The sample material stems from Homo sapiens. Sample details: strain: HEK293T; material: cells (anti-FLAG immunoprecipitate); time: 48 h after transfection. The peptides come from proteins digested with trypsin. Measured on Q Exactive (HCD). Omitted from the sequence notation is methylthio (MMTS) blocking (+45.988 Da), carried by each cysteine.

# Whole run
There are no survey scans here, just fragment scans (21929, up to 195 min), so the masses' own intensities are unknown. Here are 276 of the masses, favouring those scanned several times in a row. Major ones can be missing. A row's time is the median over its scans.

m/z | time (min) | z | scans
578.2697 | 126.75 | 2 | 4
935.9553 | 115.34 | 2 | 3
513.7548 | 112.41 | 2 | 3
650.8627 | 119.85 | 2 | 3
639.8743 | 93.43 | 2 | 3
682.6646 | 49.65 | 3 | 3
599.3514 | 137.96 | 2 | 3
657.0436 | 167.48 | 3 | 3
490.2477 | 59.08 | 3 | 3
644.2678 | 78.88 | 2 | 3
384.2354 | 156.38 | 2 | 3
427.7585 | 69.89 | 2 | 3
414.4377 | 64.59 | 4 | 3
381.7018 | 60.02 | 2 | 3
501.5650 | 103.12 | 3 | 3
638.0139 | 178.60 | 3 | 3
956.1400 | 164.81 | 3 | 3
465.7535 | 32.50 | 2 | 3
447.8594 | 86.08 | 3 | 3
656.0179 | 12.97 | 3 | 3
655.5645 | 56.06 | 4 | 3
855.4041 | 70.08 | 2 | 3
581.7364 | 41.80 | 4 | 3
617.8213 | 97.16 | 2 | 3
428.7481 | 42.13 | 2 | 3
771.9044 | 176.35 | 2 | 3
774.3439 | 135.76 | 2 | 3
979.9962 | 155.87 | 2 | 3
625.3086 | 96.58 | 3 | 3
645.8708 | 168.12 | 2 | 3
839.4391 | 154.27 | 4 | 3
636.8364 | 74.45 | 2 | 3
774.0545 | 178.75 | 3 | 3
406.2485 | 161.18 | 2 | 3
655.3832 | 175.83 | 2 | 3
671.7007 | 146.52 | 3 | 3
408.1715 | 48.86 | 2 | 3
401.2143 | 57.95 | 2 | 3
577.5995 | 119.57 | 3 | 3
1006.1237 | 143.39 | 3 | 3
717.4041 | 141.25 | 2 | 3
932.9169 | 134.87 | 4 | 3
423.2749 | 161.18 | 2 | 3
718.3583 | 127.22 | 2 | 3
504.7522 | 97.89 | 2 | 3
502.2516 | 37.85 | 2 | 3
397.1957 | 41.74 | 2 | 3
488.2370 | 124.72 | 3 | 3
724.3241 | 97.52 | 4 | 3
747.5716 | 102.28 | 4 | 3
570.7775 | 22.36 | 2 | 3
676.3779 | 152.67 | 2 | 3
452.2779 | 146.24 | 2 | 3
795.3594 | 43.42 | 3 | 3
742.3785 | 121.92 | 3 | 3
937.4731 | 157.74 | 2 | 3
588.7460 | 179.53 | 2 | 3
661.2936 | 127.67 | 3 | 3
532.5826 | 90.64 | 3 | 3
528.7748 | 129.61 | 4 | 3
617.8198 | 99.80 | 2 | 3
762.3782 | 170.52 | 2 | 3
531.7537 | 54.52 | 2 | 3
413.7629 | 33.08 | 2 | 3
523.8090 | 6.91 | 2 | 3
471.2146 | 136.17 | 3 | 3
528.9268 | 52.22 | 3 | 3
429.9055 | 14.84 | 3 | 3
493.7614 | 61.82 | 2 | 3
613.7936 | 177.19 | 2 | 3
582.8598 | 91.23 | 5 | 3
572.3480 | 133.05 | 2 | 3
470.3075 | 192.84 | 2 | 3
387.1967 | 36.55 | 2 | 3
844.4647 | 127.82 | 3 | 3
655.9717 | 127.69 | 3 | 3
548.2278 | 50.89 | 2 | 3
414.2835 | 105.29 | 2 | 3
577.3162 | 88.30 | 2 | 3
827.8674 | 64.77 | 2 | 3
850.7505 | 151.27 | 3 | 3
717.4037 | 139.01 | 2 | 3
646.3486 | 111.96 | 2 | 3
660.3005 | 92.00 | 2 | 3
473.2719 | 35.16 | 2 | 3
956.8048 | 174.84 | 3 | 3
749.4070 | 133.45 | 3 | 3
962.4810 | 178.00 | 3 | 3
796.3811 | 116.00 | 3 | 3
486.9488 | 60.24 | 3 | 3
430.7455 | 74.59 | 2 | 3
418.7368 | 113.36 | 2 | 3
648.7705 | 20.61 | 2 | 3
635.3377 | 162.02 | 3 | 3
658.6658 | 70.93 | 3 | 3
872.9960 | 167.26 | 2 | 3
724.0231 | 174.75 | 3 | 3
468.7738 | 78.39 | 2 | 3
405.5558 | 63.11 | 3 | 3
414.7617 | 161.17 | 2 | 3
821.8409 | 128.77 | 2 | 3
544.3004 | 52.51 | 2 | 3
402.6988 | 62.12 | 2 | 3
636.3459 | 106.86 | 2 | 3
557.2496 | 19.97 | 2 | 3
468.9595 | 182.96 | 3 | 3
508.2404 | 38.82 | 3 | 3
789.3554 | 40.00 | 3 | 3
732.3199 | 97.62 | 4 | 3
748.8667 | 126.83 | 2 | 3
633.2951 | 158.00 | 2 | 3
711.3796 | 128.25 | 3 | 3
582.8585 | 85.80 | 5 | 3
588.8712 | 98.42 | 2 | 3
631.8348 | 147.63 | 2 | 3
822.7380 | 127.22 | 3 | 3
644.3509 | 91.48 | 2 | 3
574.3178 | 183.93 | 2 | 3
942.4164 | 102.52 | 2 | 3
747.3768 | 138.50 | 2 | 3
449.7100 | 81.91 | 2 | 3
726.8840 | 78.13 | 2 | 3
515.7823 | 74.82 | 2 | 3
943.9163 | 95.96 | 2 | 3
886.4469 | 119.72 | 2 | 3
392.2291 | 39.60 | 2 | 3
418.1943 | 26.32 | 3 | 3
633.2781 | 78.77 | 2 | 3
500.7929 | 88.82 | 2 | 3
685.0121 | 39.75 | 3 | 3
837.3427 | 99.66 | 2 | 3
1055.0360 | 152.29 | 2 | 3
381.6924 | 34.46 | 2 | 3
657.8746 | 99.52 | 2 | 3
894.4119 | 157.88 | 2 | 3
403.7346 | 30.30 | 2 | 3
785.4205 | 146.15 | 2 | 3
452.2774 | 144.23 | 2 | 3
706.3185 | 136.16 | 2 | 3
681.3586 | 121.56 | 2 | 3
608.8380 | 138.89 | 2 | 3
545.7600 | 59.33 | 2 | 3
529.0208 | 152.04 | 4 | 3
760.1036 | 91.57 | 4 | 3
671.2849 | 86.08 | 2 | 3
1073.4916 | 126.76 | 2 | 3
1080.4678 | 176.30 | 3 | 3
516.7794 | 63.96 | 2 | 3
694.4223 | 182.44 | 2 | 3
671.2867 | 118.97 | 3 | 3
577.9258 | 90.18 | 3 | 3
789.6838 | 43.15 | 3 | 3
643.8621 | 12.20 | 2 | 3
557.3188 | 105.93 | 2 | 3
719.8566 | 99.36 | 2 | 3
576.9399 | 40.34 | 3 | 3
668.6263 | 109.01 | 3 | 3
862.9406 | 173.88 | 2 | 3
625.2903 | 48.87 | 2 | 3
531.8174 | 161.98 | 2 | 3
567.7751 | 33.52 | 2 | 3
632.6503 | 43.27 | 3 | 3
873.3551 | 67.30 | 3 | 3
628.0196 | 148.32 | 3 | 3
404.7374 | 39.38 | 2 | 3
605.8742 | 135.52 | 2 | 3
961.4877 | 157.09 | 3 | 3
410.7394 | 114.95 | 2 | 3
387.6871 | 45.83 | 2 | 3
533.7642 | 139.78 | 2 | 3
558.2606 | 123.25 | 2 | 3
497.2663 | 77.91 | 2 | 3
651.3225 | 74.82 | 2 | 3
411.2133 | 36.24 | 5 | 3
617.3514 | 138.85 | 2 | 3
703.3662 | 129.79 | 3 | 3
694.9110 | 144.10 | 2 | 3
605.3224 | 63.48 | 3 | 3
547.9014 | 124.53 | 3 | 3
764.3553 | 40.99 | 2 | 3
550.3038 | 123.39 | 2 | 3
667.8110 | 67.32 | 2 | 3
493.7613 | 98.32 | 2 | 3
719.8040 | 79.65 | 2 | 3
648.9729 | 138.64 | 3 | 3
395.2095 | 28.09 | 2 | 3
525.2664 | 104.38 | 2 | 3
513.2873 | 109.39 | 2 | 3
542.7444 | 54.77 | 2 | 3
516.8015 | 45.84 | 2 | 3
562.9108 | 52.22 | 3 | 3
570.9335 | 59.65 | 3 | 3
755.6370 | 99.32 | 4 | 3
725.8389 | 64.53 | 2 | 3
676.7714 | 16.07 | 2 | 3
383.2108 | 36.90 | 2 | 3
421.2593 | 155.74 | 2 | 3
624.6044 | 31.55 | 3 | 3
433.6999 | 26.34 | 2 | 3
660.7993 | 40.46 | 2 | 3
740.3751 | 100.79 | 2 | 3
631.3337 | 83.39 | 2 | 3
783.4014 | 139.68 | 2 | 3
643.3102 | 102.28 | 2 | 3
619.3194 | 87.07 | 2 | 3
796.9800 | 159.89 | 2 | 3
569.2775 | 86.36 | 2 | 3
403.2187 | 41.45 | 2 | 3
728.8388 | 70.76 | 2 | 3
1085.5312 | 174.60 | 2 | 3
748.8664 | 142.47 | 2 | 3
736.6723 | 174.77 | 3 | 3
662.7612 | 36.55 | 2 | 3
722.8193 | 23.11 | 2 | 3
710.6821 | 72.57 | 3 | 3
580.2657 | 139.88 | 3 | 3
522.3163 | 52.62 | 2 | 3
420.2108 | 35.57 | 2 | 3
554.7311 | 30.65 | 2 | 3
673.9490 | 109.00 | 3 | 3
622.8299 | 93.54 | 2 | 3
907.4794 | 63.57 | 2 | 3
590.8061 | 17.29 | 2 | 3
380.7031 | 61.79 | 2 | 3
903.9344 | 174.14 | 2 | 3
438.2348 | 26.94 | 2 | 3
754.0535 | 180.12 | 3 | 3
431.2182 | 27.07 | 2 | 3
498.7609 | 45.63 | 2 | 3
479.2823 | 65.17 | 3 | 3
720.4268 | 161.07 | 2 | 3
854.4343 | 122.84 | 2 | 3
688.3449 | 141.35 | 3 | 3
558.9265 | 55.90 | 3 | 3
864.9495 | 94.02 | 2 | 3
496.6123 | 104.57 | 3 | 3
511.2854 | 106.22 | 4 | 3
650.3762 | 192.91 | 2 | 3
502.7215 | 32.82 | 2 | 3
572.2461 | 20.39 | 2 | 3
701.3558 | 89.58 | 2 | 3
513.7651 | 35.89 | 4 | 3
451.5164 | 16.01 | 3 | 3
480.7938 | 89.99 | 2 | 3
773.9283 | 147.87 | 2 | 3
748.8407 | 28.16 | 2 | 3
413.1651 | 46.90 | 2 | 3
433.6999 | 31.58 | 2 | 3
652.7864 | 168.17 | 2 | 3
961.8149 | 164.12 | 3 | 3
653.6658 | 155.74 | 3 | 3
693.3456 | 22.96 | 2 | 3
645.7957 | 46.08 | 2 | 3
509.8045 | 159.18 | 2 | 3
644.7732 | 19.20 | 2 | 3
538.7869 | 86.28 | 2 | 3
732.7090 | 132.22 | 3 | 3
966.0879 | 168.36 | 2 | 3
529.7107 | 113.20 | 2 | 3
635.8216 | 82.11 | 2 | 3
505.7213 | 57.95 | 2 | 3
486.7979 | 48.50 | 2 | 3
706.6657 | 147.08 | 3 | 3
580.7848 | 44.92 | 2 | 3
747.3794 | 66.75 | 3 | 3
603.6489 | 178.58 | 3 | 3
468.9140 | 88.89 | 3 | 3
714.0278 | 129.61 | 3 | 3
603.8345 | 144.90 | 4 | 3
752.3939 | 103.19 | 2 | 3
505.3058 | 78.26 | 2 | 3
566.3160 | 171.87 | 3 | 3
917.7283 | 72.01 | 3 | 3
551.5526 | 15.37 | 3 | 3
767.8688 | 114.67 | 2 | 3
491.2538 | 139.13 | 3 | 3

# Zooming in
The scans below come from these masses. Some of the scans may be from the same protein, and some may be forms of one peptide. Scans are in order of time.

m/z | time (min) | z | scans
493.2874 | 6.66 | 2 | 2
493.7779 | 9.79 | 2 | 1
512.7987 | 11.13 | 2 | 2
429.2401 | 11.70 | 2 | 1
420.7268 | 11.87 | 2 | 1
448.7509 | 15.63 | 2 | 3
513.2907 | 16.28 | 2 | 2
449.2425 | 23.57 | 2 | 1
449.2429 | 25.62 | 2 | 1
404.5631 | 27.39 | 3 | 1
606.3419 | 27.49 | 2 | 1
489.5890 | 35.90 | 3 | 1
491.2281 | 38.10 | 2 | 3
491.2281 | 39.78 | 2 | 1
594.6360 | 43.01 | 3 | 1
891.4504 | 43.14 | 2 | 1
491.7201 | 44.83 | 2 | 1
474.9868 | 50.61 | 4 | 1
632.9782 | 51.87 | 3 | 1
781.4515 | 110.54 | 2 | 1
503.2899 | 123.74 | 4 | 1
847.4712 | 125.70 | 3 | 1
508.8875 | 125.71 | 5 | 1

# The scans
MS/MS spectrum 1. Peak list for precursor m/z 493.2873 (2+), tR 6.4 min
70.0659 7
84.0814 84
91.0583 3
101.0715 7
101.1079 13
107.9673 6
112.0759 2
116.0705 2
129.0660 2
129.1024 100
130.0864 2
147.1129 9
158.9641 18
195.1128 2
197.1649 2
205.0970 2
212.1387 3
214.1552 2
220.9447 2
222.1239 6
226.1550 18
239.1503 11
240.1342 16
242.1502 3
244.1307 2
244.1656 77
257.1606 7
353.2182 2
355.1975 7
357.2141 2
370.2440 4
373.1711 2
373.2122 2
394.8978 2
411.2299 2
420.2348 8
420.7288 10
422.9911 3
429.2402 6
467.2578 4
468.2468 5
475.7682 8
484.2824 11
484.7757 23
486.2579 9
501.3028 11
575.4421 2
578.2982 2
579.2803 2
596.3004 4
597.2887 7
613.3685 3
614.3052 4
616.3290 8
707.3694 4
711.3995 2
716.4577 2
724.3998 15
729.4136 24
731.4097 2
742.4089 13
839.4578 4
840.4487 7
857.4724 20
Sequence: KQIDKEPK (prob. 0.99)
From: PHD finger protein 3 (PHF3, Q92576)
Ion assignments:
70.07  immonium P
84.08  immonium K-NH3
101.07  immonium Q
101.11  a(1)
129.10  y(1)-H2O
130.09  y(1)-NH3
147.11  y(1)
226.16  y(2)-H2O
239.15  b(2)-H2O
240.13  b(2)-NH3
242.15  y(4)-H2O 2+
244.13  int DK
244.17  y(2)
257.16  b(2)
353.22  b(3)-NH3
355.20  y(3)-H2O
357.21  int IDK
370.24  b(3)
373.17  int DKE
373.21  y(3)
411.23  b(7)-H2O 2+
420.23  b(7) 2+
420.73  y(7)-NH3 2+
429.24  y(7) 2+
467.26  b(4)-H2O
468.25  b(4)-NH3
484.28  precursor-H2O 2+
484.78  precursor-NH3 2+
486.26  int IDKE
501.30  y(4)
613.37  b(5)
616.33  y(5)
711.40  y(6)-H2O
724.40  b(6)-H2O
729.41  y(6)
742.41  b(6)
839.46  b(7)
840.45  y(7)-NH3
857.47  y(7)

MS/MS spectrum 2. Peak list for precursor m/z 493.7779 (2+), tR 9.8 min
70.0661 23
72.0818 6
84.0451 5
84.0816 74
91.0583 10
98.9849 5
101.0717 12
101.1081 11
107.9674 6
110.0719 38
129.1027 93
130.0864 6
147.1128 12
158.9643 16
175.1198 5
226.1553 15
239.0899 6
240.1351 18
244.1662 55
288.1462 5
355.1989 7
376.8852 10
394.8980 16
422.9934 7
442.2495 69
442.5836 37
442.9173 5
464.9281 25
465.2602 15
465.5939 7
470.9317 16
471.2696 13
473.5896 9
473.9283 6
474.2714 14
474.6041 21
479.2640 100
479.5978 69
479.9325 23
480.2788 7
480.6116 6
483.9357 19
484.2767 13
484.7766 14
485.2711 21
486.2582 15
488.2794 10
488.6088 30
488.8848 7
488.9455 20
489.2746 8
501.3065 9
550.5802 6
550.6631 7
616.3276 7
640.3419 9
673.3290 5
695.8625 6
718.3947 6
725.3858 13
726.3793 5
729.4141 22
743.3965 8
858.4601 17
Against scan 1, this peptide measures about 0.98 Da heavier. The peaks in common include that scan's y(1), y(2), y(4), y(5) and y(6). Shifted by that mass: that scan's b(6) to 743.40, y(7) to 858.46.
Sequence: KQ(deam)IDKEPK (prob. 0.99)
From: PHD finger protein 3 (PHF3, Q92576)
Ion assignments:
70.07  immonium P
84.05  immonium E-H2O
84.08  immonium K-NH3
101.11  a(1)
129.10  y(1)-H2O
130.09  y(1)-NH3
147.11  y(1)
226.16  y(2)-H2O
240.14  b(2)-H2O
244.17  y(2)
355.20  y(3)-H2O
484.28  y(4)-NH3
484.78  precursor-H2O 2+
485.27  precursor-NH3 2+
486.26  b(4)
501.31  y(4)
616.33  y(5)
725.39  b(6)-H2O
726.38  b(6)-NH3
729.41  y(6)
743.40  b(6)
858.46  y(7)

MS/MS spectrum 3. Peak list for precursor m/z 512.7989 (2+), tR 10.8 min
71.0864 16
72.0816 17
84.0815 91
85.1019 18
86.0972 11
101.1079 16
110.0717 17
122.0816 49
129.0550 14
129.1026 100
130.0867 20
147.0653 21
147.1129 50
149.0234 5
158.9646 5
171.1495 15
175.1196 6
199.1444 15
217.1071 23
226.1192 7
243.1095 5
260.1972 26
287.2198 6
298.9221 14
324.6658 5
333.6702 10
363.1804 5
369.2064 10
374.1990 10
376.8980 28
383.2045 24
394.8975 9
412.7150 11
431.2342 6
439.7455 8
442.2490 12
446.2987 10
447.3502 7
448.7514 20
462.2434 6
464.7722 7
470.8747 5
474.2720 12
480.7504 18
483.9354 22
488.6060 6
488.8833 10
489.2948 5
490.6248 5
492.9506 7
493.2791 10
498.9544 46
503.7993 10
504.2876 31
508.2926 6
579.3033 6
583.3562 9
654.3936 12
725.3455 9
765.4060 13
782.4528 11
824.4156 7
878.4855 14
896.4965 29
Sequence: KNQAHSVLK (prob. 0.99)
From: PHD finger protein 3 (PHF3, Q92576)
Ion assignments:
72.08  immonium V
84.08  immonium K-NH3
86.10  immonium L/I
101.11  a(1)
110.07  immonium H
129.10  y(1)-H2O
130.09  y(1)-NH3
147.11  y(1)
226.12  b(2)-NH3
260.20  y(2)
324.67  b(6)-H2O 2+
333.67  b(6) 2+
374.20  b(7)-H2O 2+
383.20  b(7) 2+
431.23  b(8)-NH3 2+
439.75  b(8) 2+
446.30  y(4)
448.75  y(8) 2+
503.80  precursor-H2O 2+
504.29  precursor-NH3 2+
579.30  b(5)
583.36  y(5)
654.39  y(6)
765.41  b(7)
782.45  y(7)
878.49  b(8)
896.50  y(8)

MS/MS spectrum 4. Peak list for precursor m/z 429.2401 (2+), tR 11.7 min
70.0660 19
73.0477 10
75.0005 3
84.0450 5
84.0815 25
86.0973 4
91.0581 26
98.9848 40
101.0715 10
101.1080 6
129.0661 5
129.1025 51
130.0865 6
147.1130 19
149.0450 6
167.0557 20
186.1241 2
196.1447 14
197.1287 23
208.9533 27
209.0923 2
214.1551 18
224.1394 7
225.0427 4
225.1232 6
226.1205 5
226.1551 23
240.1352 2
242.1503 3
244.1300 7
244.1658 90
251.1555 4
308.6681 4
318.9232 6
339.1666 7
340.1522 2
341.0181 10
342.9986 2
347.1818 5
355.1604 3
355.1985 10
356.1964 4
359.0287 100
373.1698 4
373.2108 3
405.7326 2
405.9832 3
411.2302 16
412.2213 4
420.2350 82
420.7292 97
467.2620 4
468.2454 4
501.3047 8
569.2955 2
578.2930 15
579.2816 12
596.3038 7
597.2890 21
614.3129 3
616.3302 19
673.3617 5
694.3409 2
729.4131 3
Relative to scan 1, this peptide measures about 128.09 Da lighter. The peaks in common include that scan's y(1), y(2), y(3), y(4), y(5) and y(6). Shifted by that mass: that scan's b(3) to 242.15 (b(2) here), b(6) to 614.31 (b(5) here).
Sequence: QIDKEPK (prob. 0.99)
From: PHD finger protein 3 (PHF3, Q92576)
Ion assignments:
70.07  immonium P
84.05  immonium E-H2O
84.08  immonium K-NH3
86.10  immonium L/I
101.07  a(1)
101.11  immonium K
129.10  y(1)-H2O
130.09  y(1)-NH3
147.11  y(1)
214.16  a(2)
224.14  b(2)-H2O
225.12  b(2)-NH3
226.16  y(2)-H2O
242.15  b(2)
244.13  int DK
244.17  y(2)
251.16  y(4) 2+
308.67  y(5) 2+
339.17  b(3)-H2O
340.15  b(3)-NH3
347.18  b(6)-H2O 2+
355.16  int DKE-H2O
355.20  y(3)-H2O
373.17  int DKE
373.21  y(3)
420.24  precursor-H2O 2+
420.73  precursor-NH3 2+
467.26  b(4)-H2O
468.25  b(4)-NH3
501.30  y(4)
596.30  b(5)-H2O
597.29  b(5)-NH3
614.31  b(5)
616.33  y(5)
694.34  b(6)-NH3
729.41  y(6)

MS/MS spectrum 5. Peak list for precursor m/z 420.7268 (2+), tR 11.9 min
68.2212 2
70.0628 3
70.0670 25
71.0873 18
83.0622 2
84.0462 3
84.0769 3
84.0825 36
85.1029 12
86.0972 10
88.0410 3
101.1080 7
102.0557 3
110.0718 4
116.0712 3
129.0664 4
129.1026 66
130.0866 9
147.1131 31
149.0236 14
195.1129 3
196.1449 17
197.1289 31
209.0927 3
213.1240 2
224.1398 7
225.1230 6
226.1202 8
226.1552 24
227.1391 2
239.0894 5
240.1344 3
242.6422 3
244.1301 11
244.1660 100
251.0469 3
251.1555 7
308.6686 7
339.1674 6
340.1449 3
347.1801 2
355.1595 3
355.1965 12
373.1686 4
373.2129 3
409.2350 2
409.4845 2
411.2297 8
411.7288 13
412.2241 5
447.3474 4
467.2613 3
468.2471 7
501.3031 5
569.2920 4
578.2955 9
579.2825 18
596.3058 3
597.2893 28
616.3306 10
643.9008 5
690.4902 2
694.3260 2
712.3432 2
Compared with scan 4, the neutral mass is about 17.03 Da lighter. Recurring here: scan 4's y(1), y(2), y(3), y(4), y(4) 2+, y(5) and y(5) 2+. Shifted by that mass: that scan's b(2) to 225.12, b(5) to 597.29.
Sequence: (pyro)-QIDKEPK (prob. 0.99)
From: PHD finger protein 3 (PHF3, Q92576)
Ion assignments:
70.07  immonium P
86.10  immonium L/I
101.11  immonium K
102.06  immonium E
129.10  y(1)-H2O
130.09  y(1)-NH3
147.11  y(1)
197.13  a(2)
225.12  b(2)
226.16  y(2)-H2O
227.14  y(2)-NH3
242.64  y(4)-NH3 2+
244.13  int DK
244.17  y(2)
251.16  y(4) 2+
308.67  y(5) 2+
355.20  y(3)-H2O
373.21  y(3)
468.25  b(4)
501.30  y(4)
569.29  a(5)
579.28  b(5)-H2O
597.29  b(5)
616.33  y(5)

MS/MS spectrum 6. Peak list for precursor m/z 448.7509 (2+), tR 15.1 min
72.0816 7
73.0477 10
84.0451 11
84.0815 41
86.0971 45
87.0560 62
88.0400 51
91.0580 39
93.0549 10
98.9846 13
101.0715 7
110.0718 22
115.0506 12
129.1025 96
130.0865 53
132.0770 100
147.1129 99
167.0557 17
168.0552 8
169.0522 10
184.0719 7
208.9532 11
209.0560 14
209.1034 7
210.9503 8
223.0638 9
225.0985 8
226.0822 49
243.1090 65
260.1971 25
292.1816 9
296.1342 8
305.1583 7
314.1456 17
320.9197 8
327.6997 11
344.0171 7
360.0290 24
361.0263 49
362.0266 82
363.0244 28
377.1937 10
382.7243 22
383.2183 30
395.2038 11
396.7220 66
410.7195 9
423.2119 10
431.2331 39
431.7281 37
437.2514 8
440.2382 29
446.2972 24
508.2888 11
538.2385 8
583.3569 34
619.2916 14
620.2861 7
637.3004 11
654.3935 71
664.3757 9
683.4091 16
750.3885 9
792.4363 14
Against scan 3, the neutral mass is about 128.10 Da lighter. Shared peaks include scan 3's y(1), y(2), y(4), y(5) and y(6). Moved by the same mass: scan 3's b(7) to 637.30 (b(6) here), b(8) to 750.39 (b(7) here).
Sequence: NQAHSVLK (prob. 0.99)
From: PHD finger protein 3 (PHF3, Q92576)
Ion assignments:
72.08  immonium V
84.05  immonium Q-NH3
84.08  immonium K-NH3
86.10  immonium L/I
87.06  a(1)
101.07  immonium Q
110.07  immonium H
129.10  y(1)-H2O
130.09  y(1)-NH3
147.11  y(1)
209.10  int AH
225.10  b(2)-H2O
226.08  b(2)-NH3
243.11  b(2)
260.20  y(2)
292.18  y(5) 2+
296.13  b(3)-H2O
314.15  b(3)
327.70  y(6) 2+
382.72  y(7)-H2O 2+
383.22  y(7)-NH3 2+
395.20  int AHSV
437.25  int HSVL
440.24  precursor-NH3 2+
446.30  y(4)
538.24  b(5)
583.36  y(5)
619.29  b(6)-H2O
637.30  b(6)
654.39  y(6)
750.39  b(7)

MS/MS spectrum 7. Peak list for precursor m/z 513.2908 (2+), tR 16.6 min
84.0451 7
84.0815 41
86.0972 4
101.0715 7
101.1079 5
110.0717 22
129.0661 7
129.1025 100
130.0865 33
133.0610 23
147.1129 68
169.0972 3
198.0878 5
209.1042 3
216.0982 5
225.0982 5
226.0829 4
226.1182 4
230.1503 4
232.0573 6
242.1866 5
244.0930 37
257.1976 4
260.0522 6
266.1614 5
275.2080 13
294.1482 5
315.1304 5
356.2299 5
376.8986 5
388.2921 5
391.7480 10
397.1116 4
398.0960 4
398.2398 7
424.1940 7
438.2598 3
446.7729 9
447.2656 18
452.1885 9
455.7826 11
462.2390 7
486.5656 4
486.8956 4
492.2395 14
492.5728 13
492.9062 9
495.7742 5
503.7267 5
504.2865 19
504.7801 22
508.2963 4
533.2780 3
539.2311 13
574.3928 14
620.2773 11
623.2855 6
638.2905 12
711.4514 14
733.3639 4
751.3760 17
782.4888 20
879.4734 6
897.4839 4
Sequence: N(deam)QAHSVLKK (prob. 0.95)
From: PHD finger protein 3 (PHF3, Q92576)
Ion assignments:
84.05  immonium Q-NH3
84.08  immonium K-NH3
86.10  immonium L/I
101.07  immonium Q
101.11  immonium K
110.07  immonium H
129.10  y(1)-H2O
130.09  y(1)-NH3
147.11  y(1)
209.10  int AH
216.10  a(2)
225.10  int HS
226.08  b(2)-H2O
242.19  int LK
244.09  b(2)
257.20  y(2)-H2O
275.21  y(2)
315.13  b(3)
356.23  y(6) 2+
388.29  y(3)
391.75  y(7) 2+
424.19  a(4)
446.77  y(8)-H2O 2+
447.27  y(8)-NH3 2+
452.19  b(4)
455.78  y(8) 2+
504.29  precursor-H2O 2+
504.78  precursor-NH3 2+
574.39  y(5)
620.28  b(6)-H2O
638.29  b(6)
711.45  y(6)
733.36  b(7)-H2O
751.38  b(7)
782.49  y(7)
879.47  b(8)

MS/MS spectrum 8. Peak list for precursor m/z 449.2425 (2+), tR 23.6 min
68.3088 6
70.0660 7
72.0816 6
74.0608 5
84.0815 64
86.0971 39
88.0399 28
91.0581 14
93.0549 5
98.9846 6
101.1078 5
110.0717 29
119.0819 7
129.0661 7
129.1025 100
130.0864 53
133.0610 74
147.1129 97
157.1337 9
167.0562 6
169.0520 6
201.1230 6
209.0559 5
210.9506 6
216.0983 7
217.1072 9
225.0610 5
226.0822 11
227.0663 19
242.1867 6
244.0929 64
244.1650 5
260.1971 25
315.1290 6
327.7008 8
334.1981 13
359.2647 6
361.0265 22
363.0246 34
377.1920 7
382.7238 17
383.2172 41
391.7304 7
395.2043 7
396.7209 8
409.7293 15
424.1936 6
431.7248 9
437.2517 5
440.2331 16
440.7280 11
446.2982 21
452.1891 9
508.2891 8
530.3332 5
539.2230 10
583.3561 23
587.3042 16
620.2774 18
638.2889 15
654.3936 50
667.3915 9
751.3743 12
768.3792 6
Against scan 6, this peptide measures about 0.98 Da heavier. Shared peaks include scan 6's y(1), y(2), y(4), y(5), y(6) and y(6) 2+. Shifted by that mass: scan 6's b(2) to 244.09, b(3) to 315.13, b(5) to 539.22, b(6) to 638.29, b(7) to 751.37.
Sequence: N(deam)QAHSVLK (prob. 0.98)
From: PHD finger protein 3 (PHF3, Q92576)
Ion assignments:
72.08  immonium V
84.08  immonium K-NH3
86.10  immonium L/I
88.04  a(1)
101.11  immonium K
110.07  immonium H
129.10  y(1)-H2O
130.09  y(1)-NH3
147.11  y(1)
216.10  a(2)
226.08  b(2)-H2O
227.07  b(2)-NH3
242.19  y(2)-H2O
244.09  b(2)
260.20  y(2)
315.13  b(3)
327.70  y(6) 2+
359.26  y(3)
382.72  y(7)-H2O 2+
383.22  y(7)-NH3 2+
391.73  y(7) 2+
395.20  int AHSV
424.19  a(4)
437.25  int HSVL
440.23  precursor-H2O 2+
440.73  precursor-NH3 2+
446.30  y(4)
452.19  b(4)
539.22  b(5)
583.36  y(5)
620.28  b(6)-H2O
638.29  b(6)
654.39  y(6)
751.37  b(7)

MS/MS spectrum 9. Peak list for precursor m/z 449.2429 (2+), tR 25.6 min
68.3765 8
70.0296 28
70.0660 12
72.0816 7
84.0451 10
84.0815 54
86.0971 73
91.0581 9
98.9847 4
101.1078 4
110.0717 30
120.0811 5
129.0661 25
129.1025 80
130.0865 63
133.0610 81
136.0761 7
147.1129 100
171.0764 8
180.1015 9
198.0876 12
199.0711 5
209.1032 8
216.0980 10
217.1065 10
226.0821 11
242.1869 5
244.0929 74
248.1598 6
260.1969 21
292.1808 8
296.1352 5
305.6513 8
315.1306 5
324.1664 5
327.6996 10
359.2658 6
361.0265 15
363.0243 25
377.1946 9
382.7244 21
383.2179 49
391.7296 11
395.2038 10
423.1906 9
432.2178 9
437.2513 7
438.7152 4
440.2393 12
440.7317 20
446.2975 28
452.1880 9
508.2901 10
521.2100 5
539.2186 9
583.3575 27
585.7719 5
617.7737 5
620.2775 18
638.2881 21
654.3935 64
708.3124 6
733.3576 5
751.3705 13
The same precursor as scan 8, but 2 min later. Recurring here: scan 8's y(1), y(2), y(3), y(4), y(5), y(6), y(6) 2+ and y(7) 2+.
Sequence: N(deam)QAHSVLK (prob. 0.98)
From: PHD finger protein 3 (PHF3, Q92576)
Ion assignments:
72.08  immonium V
84.05  immonium Q-NH3
84.08  immonium K-NH3
86.10  immonium L/I
101.11  immonium K
110.07  immonium H
129.10  y(1)-H2O
130.09  y(1)-NH3
147.11  y(1)
209.10  int AH
216.10  a(2)
226.08  b(2)-H2O
242.19  y(2)-H2O
244.09  b(2)
260.20  y(2)
292.18  y(5) 2+
296.14  int AHS
315.13  b(3)
324.17  int HSV
327.70  y(6) 2+
359.27  y(3)
382.72  y(7)-H2O 2+
383.22  y(7)-NH3 2+
391.73  y(7) 2+
395.20  int AHSV
437.25  int HSVL
440.24  precursor-H2O 2+
440.73  precursor-NH3 2+
446.30  y(4)
452.19  b(4)
521.21  b(5)-H2O
539.22  b(5)
583.36  y(5)
620.28  b(6)-H2O
638.29  b(6)
654.39  y(6)
733.36  b(7)-H2O
751.37  b(7)

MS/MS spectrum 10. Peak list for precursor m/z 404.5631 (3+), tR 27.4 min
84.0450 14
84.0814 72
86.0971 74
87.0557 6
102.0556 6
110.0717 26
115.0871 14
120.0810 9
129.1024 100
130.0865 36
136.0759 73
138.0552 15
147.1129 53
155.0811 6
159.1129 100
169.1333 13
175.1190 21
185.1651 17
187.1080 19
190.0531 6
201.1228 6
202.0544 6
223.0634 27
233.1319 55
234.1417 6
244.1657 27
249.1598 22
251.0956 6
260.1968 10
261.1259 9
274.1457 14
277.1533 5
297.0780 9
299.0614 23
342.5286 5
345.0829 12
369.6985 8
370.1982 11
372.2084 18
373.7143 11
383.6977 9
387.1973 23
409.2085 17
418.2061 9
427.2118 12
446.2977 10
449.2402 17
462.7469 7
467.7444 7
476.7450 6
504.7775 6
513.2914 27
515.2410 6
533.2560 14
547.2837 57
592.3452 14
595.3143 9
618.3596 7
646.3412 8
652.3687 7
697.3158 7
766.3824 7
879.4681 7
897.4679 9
Compared with scan 9, the neutral mass is about 314.20 Da heavier. Recurring here: scan 9's y(1), y(2) and y(4). Shifted by that mass: scan 9's b(4) to 766.38 (b(7) here).
Sequence: SVKN(deam)QAHSVLK (prob. 0.80); or SVKNQ(deam)AHSVLK (prob. 0.15)
These differ only in where the modification sits.
From: PHD finger protein 3 (PHF3, Q92576)
Ion assignments under the best match:
84.05  immonium Q-NH3
84.08  immonium K-NH3
86.10  immonium L/I
110.07  immonium H
129.10  y(1)-H2O
130.09  y(1)-NH3
147.11  y(1)
159.11  a(2)
187.11  b(2)
260.20  y(2)
342.53  y(9) 3+
383.70  b(7) 2+
418.21  b(8)-H2O 2+
427.21  b(8) 2+
446.30  y(4)
449.24  y(8) 2+
467.74  b(9)-H2O 2+
476.75  b(9) 2+
504.78  y(9)-NH3 2+
513.29  y(9) 2+
766.38  b(7)
879.47  y(8)-H2O

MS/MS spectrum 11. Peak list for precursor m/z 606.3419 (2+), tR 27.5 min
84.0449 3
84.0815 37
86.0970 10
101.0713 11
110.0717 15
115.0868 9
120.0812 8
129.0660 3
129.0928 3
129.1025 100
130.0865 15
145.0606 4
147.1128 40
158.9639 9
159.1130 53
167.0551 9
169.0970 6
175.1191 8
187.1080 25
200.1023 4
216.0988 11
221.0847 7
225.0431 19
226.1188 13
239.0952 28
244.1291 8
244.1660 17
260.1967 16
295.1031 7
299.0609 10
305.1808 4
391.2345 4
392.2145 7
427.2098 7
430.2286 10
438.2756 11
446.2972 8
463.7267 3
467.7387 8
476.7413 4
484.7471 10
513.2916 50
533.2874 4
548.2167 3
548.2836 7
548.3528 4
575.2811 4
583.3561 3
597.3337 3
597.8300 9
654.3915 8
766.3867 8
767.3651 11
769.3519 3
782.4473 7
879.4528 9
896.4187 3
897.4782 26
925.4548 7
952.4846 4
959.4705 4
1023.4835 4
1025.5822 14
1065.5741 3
Relative to scan 9, the neutral mass is about 314.20 Da heavier. Recurring here: that scan's y(1), y(2), y(4), y(5) and y(6). Shifted by that mass: scan 9's b(4) to 766.39 (b(7) here), b(6) to 952.48 (b(9) here), b(7) to 1065.57 (b(10) here).
Sequence: SVKN(deam)QAHSVLK (prob. 0.99)
From: PHD finger protein 3 (PHF3, Q92576)
Ion assignments:
84.04  immonium Q-NH3
84.08  immonium K-NH3
86.10  immonium L/I
101.07  immonium Q
110.07  immonium H
129.10  y(1)-H2O
130.09  y(1)-NH3
147.11  y(1)
159.11  a(2)
169.10  b(2)-H2O
187.11  b(2)
200.10  int QA
244.13  int KN(deam)
260.20  y(2)
427.21  b(8) 2+
430.23  b(4)
446.30  y(4)
467.74  b(9)-H2O 2+
476.74  b(9) 2+
513.29  y(9) 2+
533.29  b(10) 2+
583.36  y(5)
597.33  precursor-H2O 2+
597.83  precursor-NH3 2+
654.39  y(6)
766.39  b(7)
782.45  y(7)
897.48  y(8)
952.48  b(9)
1025.58  y(9)
1065.57  b(10)

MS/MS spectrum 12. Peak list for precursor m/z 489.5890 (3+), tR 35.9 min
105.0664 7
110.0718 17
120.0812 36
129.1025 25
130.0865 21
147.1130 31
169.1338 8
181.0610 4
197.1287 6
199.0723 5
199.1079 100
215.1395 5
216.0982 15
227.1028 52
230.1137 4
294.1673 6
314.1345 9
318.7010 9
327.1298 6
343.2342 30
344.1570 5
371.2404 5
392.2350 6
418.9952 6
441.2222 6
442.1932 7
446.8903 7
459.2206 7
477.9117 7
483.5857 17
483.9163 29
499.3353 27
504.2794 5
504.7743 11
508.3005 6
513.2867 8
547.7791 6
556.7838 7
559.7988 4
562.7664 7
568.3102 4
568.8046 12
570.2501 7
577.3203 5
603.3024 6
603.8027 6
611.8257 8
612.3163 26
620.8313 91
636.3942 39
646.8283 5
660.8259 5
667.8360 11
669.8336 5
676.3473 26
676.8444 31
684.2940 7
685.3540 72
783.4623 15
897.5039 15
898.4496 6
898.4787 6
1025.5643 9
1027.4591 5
Sequence: PESQQNFHRPVK (prob. 0.99)
From: PHD finger protein 3 (PHF3, Q92576)
Ion assignments:
110.07  immonium H
120.08  immonium F
129.10  y(1)-H2O
130.09  y(1)-NH3
147.11  y(1)
169.13  int PV-CO
197.13  int PV
199.11  a(2)
216.10  int SQ
227.10  b(2)
294.17  int HR
314.13  b(3)
318.70  y(5) 2+
343.23  y(3)
344.16  int SQQ
392.24  y(6) 2+
442.19  b(4)
483.59  precursor-H2O 3+
483.92  precursor-NH3 3+
499.34  y(4)
504.77  y(8)-NH3 2+
513.29  y(8) 2+
562.77  b(9) 2+
568.80  y(9)-NH3 2+
570.25  b(5)
577.32  y(9) 2+
611.83  y(10)-H2O 2+
612.32  y(10)-NH3 2+
620.83  y(10) 2+
636.39  y(5)
660.83  b(11) 2+
676.35  y(11)-H2O 2+
676.84  y(11)-NH3 2+
684.29  b(6)
685.35  y(11) 2+
783.46  y(6)
897.50  y(7)
1025.56  y(8)

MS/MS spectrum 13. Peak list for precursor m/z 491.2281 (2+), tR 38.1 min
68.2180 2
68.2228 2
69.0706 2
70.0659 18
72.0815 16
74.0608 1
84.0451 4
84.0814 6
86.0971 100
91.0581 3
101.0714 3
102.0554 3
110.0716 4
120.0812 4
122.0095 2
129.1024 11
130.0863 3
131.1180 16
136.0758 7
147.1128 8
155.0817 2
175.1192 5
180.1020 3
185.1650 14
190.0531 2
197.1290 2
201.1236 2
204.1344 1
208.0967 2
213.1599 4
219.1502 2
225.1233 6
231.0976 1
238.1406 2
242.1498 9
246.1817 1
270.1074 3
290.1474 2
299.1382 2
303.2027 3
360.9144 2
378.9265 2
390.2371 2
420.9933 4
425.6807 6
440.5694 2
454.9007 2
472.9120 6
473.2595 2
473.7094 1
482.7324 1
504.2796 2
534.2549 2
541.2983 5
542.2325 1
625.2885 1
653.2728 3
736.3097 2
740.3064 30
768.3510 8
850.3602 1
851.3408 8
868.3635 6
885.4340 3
Sequence: IQSCNSGVK (prob. 0.99)
From: PHD finger protein 3 (PHF3, Q92576)
Ion assignments:
72.08  immonium V
84.05  immonium Q-NH3
84.08  immonium K-NH3
86.10  immonium L/I
101.07  immonium Q
129.10  y(1)-H2O
130.09  y(1)-NH3
147.11  y(1)
225.12  b(2)-NH3
242.15  b(2)
246.18  y(2)
303.20  y(3)
390.24  y(4)
425.68  y(8)-H2O 2+
504.28  y(5)
653.27  y(6)
740.31  y(7)
850.36  y(8)-H2O
851.34  y(8)-NH3
868.36  y(8)

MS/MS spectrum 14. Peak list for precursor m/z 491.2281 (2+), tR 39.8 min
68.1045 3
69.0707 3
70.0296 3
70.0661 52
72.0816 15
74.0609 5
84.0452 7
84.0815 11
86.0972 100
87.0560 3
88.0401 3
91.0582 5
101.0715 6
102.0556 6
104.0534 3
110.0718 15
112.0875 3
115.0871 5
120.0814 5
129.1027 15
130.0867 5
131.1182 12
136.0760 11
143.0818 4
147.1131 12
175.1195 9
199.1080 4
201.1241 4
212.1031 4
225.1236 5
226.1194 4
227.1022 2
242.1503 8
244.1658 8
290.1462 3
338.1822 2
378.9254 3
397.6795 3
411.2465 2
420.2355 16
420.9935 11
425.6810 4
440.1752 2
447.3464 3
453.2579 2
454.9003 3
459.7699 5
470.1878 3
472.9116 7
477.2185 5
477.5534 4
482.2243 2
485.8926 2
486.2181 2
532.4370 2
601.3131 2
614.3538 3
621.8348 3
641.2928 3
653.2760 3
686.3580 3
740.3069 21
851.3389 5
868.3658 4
The same precursor as scan 13, but 2 min later. The peaks in common include that scan's b(2), y(1), y(6), y(7) and y(8).
Sequence: IQSCNSGVK (prob. 0.99)
From: PHD finger protein 3 (PHF3, Q92576)
Ion assignments:
72.08  immonium V
84.05  immonium Q-NH3
84.08  immonium K-NH3
86.10  immonium L/I
87.06  immonium N
101.07  immonium Q
129.10  y(1)-H2O
130.09  y(1)-NH3
147.11  y(1)
225.12  b(2)-NH3
242.15  b(2)
425.68  y(8)-H2O 2+
482.22  precursor-H2O 2+
653.28  y(6)
740.31  y(7)
851.34  y(8)-NH3
868.37  y(8)

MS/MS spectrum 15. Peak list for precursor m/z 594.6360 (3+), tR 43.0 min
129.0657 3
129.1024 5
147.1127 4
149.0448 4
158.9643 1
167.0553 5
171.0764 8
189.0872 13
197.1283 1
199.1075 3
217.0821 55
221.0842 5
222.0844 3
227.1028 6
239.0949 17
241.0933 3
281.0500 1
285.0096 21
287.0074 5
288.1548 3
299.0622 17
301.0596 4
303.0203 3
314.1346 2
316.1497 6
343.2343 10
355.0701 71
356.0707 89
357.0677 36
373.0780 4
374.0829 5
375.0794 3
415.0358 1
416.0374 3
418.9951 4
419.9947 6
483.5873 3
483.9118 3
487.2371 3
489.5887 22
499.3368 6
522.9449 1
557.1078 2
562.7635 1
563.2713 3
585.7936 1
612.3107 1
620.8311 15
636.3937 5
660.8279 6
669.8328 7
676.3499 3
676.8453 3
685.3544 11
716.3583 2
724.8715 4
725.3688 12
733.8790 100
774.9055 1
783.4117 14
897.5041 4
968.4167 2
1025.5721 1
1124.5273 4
Compared with scan 12, the neutral mass is about 315.14 Da heavier. Recurring here: scan 12's y(1), y(3), y(4), y(5), y(7), y(8), y(10) 2+ and y(11) 2+.
Sequence: TDVPESQQNFHRPVK (prob. 0.99)
From: PHD finger protein 3 (PHF3, Q92576)
Ion assignments:
129.10  y(1)-H2O
147.11  y(1)
189.09  a(2)
217.08  b(2)
288.15  a(3)
314.13  int PES
316.15  b(3)
343.23  y(3)
489.59  y(12) 3+
499.34  y(4)
620.83  y(10) 2+
636.39  y(5)
676.35  y(11)-H2O 2+
676.85  y(11)-NH3 2+
685.35  y(11) 2+
724.87  y(12)-H2O 2+
725.37  y(12)-NH3 2+
733.88  y(12) 2+
774.91  y(13)-NH3 2+
783.41  y(13) 2+
897.50  y(7)
1025.57  y(8)

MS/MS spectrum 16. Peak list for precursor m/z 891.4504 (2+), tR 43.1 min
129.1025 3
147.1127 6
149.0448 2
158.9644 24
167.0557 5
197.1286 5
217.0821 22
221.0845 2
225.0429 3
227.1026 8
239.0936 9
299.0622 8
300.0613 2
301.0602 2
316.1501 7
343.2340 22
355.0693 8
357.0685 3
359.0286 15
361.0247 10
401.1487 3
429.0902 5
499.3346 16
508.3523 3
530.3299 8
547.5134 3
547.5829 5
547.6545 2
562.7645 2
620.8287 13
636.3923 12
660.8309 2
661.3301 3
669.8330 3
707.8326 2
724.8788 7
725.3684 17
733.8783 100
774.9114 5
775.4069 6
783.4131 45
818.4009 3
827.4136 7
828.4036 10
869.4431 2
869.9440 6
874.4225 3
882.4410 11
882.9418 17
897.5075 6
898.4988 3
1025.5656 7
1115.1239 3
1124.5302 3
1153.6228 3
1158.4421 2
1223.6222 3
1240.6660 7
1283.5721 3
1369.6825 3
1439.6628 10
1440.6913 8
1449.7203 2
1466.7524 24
The same neutral mass as scan 15, at another charge and at about the same time. Shared peaks include that scan's y(3), y(4), y(5), y(7), y(8), y(10) 2+, y(12) 2+ and y(13) 2+.
Sequence: TDVPESQQNFHRPVK (prob. 0.99)
From: PHD finger protein 3 (PHF3, Q92576)
Ion assignments:
129.10  y(1)-H2O
147.11  y(1)
197.13  int VP
217.08  b(2)
227.10  int PE
316.15  b(3)
343.23  y(3)
499.33  y(4)
620.83  y(10) 2+
636.39  y(5)
724.88  y(12)-H2O 2+
725.37  y(12)-NH3 2+
733.88  y(12) 2+
783.41  y(13) 2+
818.40  b(14) 2+
882.44  precursor-H2O 2+
882.94  precursor-NH3 2+
897.51  y(7)
1025.57  y(8)
1153.62  y(9)
1223.62  y(10)-NH3
1240.67  y(10)
1283.57  b(11)
1439.66  b(12)
1449.72  y(12)-NH3
1466.75  y(12)

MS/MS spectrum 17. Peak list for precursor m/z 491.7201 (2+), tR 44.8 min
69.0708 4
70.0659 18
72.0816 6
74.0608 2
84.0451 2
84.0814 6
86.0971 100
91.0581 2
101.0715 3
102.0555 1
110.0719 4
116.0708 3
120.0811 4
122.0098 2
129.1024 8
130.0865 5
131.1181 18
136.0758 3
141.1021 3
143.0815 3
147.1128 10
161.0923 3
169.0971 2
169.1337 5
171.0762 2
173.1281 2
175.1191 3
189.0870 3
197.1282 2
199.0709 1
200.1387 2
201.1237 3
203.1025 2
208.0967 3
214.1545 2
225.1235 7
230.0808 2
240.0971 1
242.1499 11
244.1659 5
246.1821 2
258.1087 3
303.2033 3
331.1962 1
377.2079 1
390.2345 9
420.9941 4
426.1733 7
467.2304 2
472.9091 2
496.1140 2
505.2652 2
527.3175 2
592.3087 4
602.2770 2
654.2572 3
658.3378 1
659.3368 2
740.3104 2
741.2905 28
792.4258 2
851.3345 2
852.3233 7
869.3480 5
Against scan 13, this peptide measures about 0.98 Da heavier. Shared peaks include that scan's b(2), y(1), y(2), y(3) and y(4). Moved by the same mass: scan 13's y(5) to 505.27, y(6) to 654.26, y(7) to 741.29, y(8) to 869.35.
Sequence: IQSCN(deam)SGVK (prob. 0.99)
From: PHD finger protein 3 (PHF3, Q92576)
Ion assignments:
72.08  immonium V
84.05  immonium Q-NH3
84.08  immonium K-NH3
86.10  immonium L/I
101.07  immonium Q
129.10  y(1)-H2O
130.09  y(1)-NH3
147.11  y(1)
214.15  a(2)
225.12  b(2)-NH3
242.15  b(2)
246.18  y(2)
303.20  y(3)
390.23  y(4)
426.17  y(8)-H2O 2+
505.27  y(5)
654.26  y(6)
741.29  y(7)
851.33  y(8)-H2O
852.32  y(8)-NH3
869.35  y(8)

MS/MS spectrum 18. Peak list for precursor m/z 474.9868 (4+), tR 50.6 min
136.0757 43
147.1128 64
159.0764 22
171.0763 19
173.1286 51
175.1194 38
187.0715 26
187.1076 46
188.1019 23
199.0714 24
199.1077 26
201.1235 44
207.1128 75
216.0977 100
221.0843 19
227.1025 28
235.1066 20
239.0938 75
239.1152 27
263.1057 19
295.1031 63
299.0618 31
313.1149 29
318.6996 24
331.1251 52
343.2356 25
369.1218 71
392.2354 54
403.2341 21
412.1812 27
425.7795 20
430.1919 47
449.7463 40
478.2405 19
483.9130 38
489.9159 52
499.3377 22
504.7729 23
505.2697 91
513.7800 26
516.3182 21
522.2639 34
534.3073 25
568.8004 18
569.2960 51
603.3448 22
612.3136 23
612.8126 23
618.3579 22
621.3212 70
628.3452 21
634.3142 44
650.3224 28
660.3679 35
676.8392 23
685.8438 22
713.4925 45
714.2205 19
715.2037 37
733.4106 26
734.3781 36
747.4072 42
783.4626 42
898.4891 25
Compared with scan 16, the neutral mass is about 115.03 Da heavier. Recurring here: that scan's y(1), y(3) and y(4).
Sequence: NTDVPESQQN(deam)FHRPVK (prob. 0.99)
From: PHD finger protein 3 (PHF3, Q92576)
Ion assignments:
147.11  y(1)
188.10  a(2)
199.07  b(2)-NH3
199.11  int PE-CO
216.10  b(2)
227.10  int PE
313.11  b(3)-H2O
318.70  y(5) 2+
331.13  b(3)
343.24  y(3)
392.24  y(6) 2+
412.18  b(4)-H2O
430.19  b(4)
449.75  y(7) 2+
489.92  y(12) 3+
499.34  y(4)
505.27  y(8)-NH3 2+
513.78  y(8) 2+
569.30  y(9)-NH3 2+
612.31  y(10)-H2O 2+
612.81  y(10)-NH3 2+
621.32  y(10) 2+
676.84  y(11)-H2O 2+
685.84  y(11) 2+
734.38  y(12) 2+
783.46  y(6)
898.49  y(7)

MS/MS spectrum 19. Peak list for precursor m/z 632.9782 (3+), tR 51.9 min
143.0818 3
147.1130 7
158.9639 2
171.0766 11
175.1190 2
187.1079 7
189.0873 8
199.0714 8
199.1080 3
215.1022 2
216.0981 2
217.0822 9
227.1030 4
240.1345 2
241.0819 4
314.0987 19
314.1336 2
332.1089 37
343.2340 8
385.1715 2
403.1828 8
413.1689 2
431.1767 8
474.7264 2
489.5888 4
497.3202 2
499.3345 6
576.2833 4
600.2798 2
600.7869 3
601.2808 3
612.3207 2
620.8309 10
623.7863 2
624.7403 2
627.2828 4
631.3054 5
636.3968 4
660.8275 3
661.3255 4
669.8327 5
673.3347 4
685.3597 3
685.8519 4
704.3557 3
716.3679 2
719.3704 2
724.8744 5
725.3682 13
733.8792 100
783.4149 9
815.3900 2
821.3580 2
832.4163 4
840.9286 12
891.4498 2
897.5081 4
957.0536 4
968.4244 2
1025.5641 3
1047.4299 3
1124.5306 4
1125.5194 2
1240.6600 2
The same neutral mass as scan 18, at another charge. A modification may sit on another residue here, which would move the fragments between the two sites. Recurring here: scan 18's y(1), y(3) and y(4).
Sequence: N(deam)TDVPESQQNFHRPVK (prob. 0.99)
From: PHD finger protein 3 (PHF3, Q92576)
Ion assignments:
147.11  y(1)
187.11  int DV-CO
189.09  a(2)
199.07  b(2)-H2O
199.11  int PE-CO
215.10  int DV
216.10  int SQ
217.08  b(2)
227.10  int PE
314.10  b(3)-H2O
314.13  int PES
332.11  b(3)
343.23  y(3)
403.18  a(4)
413.17  b(4)-H2O
431.18  b(4)
499.33  y(4)
612.32  y(10)-NH3 2+
620.83  y(10) 2+
636.40  y(5)
685.36  y(11) 2+
724.87  y(12)-H2O 2+
725.37  y(12)-NH3 2+
733.88  y(12) 2+
783.41  y(13) 2+
832.42  y(14)-NH3 2+
840.93  y(14) 2+
891.45  y(15) 2+
897.51  y(7)
1025.56  y(8)
1240.66  y(10)

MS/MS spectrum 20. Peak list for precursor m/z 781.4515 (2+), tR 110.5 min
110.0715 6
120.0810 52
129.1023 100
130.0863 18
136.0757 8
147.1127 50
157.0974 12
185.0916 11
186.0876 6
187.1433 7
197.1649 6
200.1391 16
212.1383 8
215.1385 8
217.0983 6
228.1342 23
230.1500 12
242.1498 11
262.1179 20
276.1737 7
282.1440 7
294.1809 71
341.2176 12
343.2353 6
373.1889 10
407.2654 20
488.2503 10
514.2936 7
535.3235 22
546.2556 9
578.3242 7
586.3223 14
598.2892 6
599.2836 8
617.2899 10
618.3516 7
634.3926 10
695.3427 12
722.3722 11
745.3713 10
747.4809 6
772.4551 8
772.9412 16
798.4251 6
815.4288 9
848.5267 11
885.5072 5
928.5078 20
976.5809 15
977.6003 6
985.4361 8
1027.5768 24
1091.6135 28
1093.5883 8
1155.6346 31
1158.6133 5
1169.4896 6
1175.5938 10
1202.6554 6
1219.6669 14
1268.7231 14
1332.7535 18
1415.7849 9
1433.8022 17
Sequence: KTLQDQTLVQIFK (prob. 0.99)
From: PHD finger protein 3 (PHF3, Q92576)
Ion assignments:
120.08  immonium F
129.10  y(1)-H2O
130.09  y(1)-NH3
147.11  y(1)
187.14  int TL-CO
200.14  int VQ-CO
212.14  b(2)-H2O
215.14  int TL
228.13  int VQ
230.15  b(2)
242.15  int LQ
294.18  y(2)
341.22  int LVQ
343.24  b(3)
407.27  y(3)
514.29  b(9) 2+
535.32  y(4)
578.32  b(10) 2+
586.32  b(5)
634.39  y(5)
747.48  y(6)
772.46  precursor-H2O 2+
772.94  precursor-NH3 2+
815.43  b(7)
848.53  y(7)
928.51  b(8)
976.58  y(8)
1027.58  b(9)
1091.61  y(9)
1155.63  b(10)
1202.66  y(10)-NH3
1219.67  y(10)
1268.72  b(11)
1332.75  y(11)
1415.78  b(12)
1433.80  y(12)

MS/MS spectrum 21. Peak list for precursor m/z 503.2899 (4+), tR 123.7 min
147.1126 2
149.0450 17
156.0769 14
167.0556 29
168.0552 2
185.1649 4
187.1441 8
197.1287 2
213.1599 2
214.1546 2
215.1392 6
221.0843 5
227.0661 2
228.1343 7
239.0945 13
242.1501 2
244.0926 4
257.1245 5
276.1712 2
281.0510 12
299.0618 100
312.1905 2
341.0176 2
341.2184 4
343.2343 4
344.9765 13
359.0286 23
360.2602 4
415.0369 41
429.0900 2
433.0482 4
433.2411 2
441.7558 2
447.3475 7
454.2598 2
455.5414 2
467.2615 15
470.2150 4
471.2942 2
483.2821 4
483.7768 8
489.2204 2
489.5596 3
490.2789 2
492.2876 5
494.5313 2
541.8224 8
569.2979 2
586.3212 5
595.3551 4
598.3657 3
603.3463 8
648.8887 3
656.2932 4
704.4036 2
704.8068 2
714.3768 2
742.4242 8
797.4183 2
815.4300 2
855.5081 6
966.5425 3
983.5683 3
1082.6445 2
Relative to scan 20, the neutral mass is about 448.24 Da heavier. Shared peaks include that scan's b(3), b(5) and b(7). Shifted by that mass: that scan's y(1) to 595.36 (y(5) here), y(2) to 742.42 (y(6) here), y(3) to 855.51 (y(7) here), y(4) to 983.57 (y(8) here), y(5) to 1082.64 (y(9) here).
Sequence: KTLQDQTLVQIFKPLTH (prob. 0.99)
From: PHD finger protein 3 (PHF3, Q92576)
Ion assignments:
156.08  y(1)
257.12  y(2)
312.19  int PLT
341.22  int LVQ
343.23  b(3)
467.26  y(4)
471.29  b(4)
483.28  y(8)-H2O 2+
483.78  y(8)-NH3 2+
492.29  y(8) 2+
541.82  y(9) 2+
569.30  b(5)-NH3
586.32  b(5)
595.36  y(5)
598.37  y(10) 2+
648.89  y(11) 2+
704.40  y(12)-NH3 2+
714.38  b(6)
742.42  y(6)
797.42  b(7)-H2O
815.43  b(7)
855.51  y(7)
966.54  y(8)-NH3
983.57  y(8)
1082.64  y(9)

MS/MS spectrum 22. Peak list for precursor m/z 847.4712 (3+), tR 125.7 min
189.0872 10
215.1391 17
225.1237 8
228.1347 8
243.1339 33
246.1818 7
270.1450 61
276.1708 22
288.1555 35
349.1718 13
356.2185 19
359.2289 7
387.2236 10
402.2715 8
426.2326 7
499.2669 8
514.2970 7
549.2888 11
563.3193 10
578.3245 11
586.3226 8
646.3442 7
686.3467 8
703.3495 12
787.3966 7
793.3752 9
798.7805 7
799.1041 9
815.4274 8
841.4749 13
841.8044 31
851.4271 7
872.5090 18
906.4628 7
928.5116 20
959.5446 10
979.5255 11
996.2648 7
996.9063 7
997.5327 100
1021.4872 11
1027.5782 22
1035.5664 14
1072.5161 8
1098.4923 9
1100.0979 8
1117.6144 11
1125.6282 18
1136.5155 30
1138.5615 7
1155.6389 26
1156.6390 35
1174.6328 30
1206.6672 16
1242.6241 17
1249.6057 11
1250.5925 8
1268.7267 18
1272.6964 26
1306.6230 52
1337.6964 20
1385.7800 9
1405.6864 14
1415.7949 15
Relative to scan 21, this peptide measures about 530.26 Da heavier. Shared peaks include that scan's b(5) and b(7). Moved by the same mass: that scan's y(1) to 686.35 (y(6) here), y(2) to 787.40 (y(7) here), y(4) to 997.53 (y(9) here), y(5) to 1125.63 (y(10) here), y(6) to 1272.70 (y(11) here).
Sequence: KTLQDQTLVQIFKPLTHSLSDK (prob. 0.99)
From: PHD finger protein 3 (PHF3, Q92576)
Ion assignments:
215.14  int TL
228.13  int VQ
270.15  int SLS-H2O
276.17  int FK
288.16  int SLS
349.17  y(3)
499.27  y(9) 2+
514.30  b(9) 2+
549.29  y(5)
563.32  y(10) 2+
578.32  b(10) 2+
586.32  b(5)
686.35  y(6)
787.40  y(7)
815.43  b(7)
841.47  precursor-H2O 3+
841.80  precursor-NH3 3+
928.51  b(8)
979.53  y(9)-H2O
997.53  y(9)
1027.58  b(9)
1035.57  y(18) 2+
1125.63  y(10)
1155.64  b(10)
1156.64  b(10) isotope
1206.67  y(21) 2+
1268.73  b(11)
1272.70  y(11)
1385.78  y(12)
1415.79  b(12)

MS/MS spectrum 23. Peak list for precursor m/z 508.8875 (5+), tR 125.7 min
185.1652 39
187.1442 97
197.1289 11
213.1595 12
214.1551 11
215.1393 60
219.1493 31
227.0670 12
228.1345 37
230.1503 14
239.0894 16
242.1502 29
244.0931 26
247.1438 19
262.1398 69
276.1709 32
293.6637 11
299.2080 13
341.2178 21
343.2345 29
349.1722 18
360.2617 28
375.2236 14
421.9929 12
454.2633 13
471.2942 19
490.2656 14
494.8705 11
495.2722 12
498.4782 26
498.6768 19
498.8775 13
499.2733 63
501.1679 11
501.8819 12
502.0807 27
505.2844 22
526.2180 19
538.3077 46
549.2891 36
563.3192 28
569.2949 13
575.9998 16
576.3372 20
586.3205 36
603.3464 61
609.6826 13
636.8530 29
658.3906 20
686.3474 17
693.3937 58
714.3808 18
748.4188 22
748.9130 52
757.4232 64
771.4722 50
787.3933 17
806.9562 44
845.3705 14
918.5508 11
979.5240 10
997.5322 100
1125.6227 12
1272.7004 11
The same neutral mass as scan 22, in a different charge state and at about the same time. Shared peaks include scan 22's y(5), y(6), y(7), y(9), y(9) 2+, y(10), y(10) 2+ and y(11).
Sequence: KTLQDQTLVQIFKPLTHSLSDK (prob. 0.99)
From: PHD finger protein 3 (PHF3, Q92576)
Ion assignments:
185.17  int LV-CO
187.14  int TL-CO
197.13  int TL-H2O
213.16  int LV
214.16  int LQ-CO
215.14  int TL
228.13  int VQ
230.15  b(2)
242.15  int LQ
244.09  int QD
262.14  y(2)
276.17  int FK
293.66  b(5) 2+
341.22  int LVQ
343.23  b(3)
349.17  y(3)
454.26  b(4)-NH3
471.29  b(4)
490.27  y(9)-H2O 2+
499.27  y(9) 2+
505.28  y(13) 3+
538.31  y(14) 3+
549.29  y(5)
563.32  y(10) 2+
569.29  b(5)-NH3
576.00  y(15) 3+
576.34  y(15) 3+ isotope
586.32  b(5)
609.68  y(16) 3+
636.85  y(11) 2+
686.35  y(6)
693.39  y(12) 2+
714.38  b(6)
748.42  y(13)-H2O 2+
748.91  y(13)-NH3 2+
757.42  y(13) 2+
787.39  y(7)
806.96  y(14) 2+
979.52  y(9)-H2O
997.53  y(9)
1125.62  y(10)
1272.70  y(11)

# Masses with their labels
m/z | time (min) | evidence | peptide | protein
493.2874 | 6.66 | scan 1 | KQIDKEPK | PHF3
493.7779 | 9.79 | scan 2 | KQ(deam)IDKEPK | PHF3
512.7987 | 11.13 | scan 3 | KNQAHSVLK | PHF3
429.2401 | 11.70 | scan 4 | QIDKEPK | PHF3
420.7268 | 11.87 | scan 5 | (pyro)-QIDKEPK | PHF3
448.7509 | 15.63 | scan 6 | NQAHSVLK | PHF3
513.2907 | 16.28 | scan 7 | N(deam)QAHSVLKK | PHF3
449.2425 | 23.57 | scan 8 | N(deam)QAHSVLK | PHF3
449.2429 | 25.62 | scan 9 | N(deam)QAHSVLK | PHF3
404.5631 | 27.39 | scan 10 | SVKN(deam)QAHSVLK (site uncertain) | PHF3
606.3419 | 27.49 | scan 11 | SVKN(deam)QAHSVLK | PHF3
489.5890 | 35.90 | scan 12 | PESQQNFHRPVK | PHF3
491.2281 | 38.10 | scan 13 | IQSCNSGVK | PHF3
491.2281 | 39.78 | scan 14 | IQSCNSGVK | PHF3
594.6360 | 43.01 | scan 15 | TDVPESQQNFHRPVK | PHF3
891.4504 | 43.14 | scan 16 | TDVPESQQNFHRPVK | PHF3
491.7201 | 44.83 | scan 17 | IQSCN(deam)SGVK | PHF3
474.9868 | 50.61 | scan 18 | NTDVPESQQN(deam)FHRPVK | PHF3
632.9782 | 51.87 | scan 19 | N(deam)TDVPESQQNFHRPVK | PHF3
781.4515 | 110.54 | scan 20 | KTLQDQTLVQIFK | PHF3
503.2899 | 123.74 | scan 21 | KTLQDQTLVQIFKPLTH | PHF3
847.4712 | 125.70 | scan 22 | KTLQDQTLVQIFKPLTHSLSDK | PHF3
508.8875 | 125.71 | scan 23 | KTLQDQTLVQIFKPLTHSLSDK | PHF3

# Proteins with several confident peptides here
- Scans 1, 2, 3, 4, 5, 6, 7, 8, 9, 10, 11, 12, 13, 14, 15, 16, 17, 18, 19, 20, 21, 22 and 23: 13 peptides of PHD finger protein 3 (PHF3, Q92576). These scans cover residues 531-546 and 550-599 of its 2039 residues.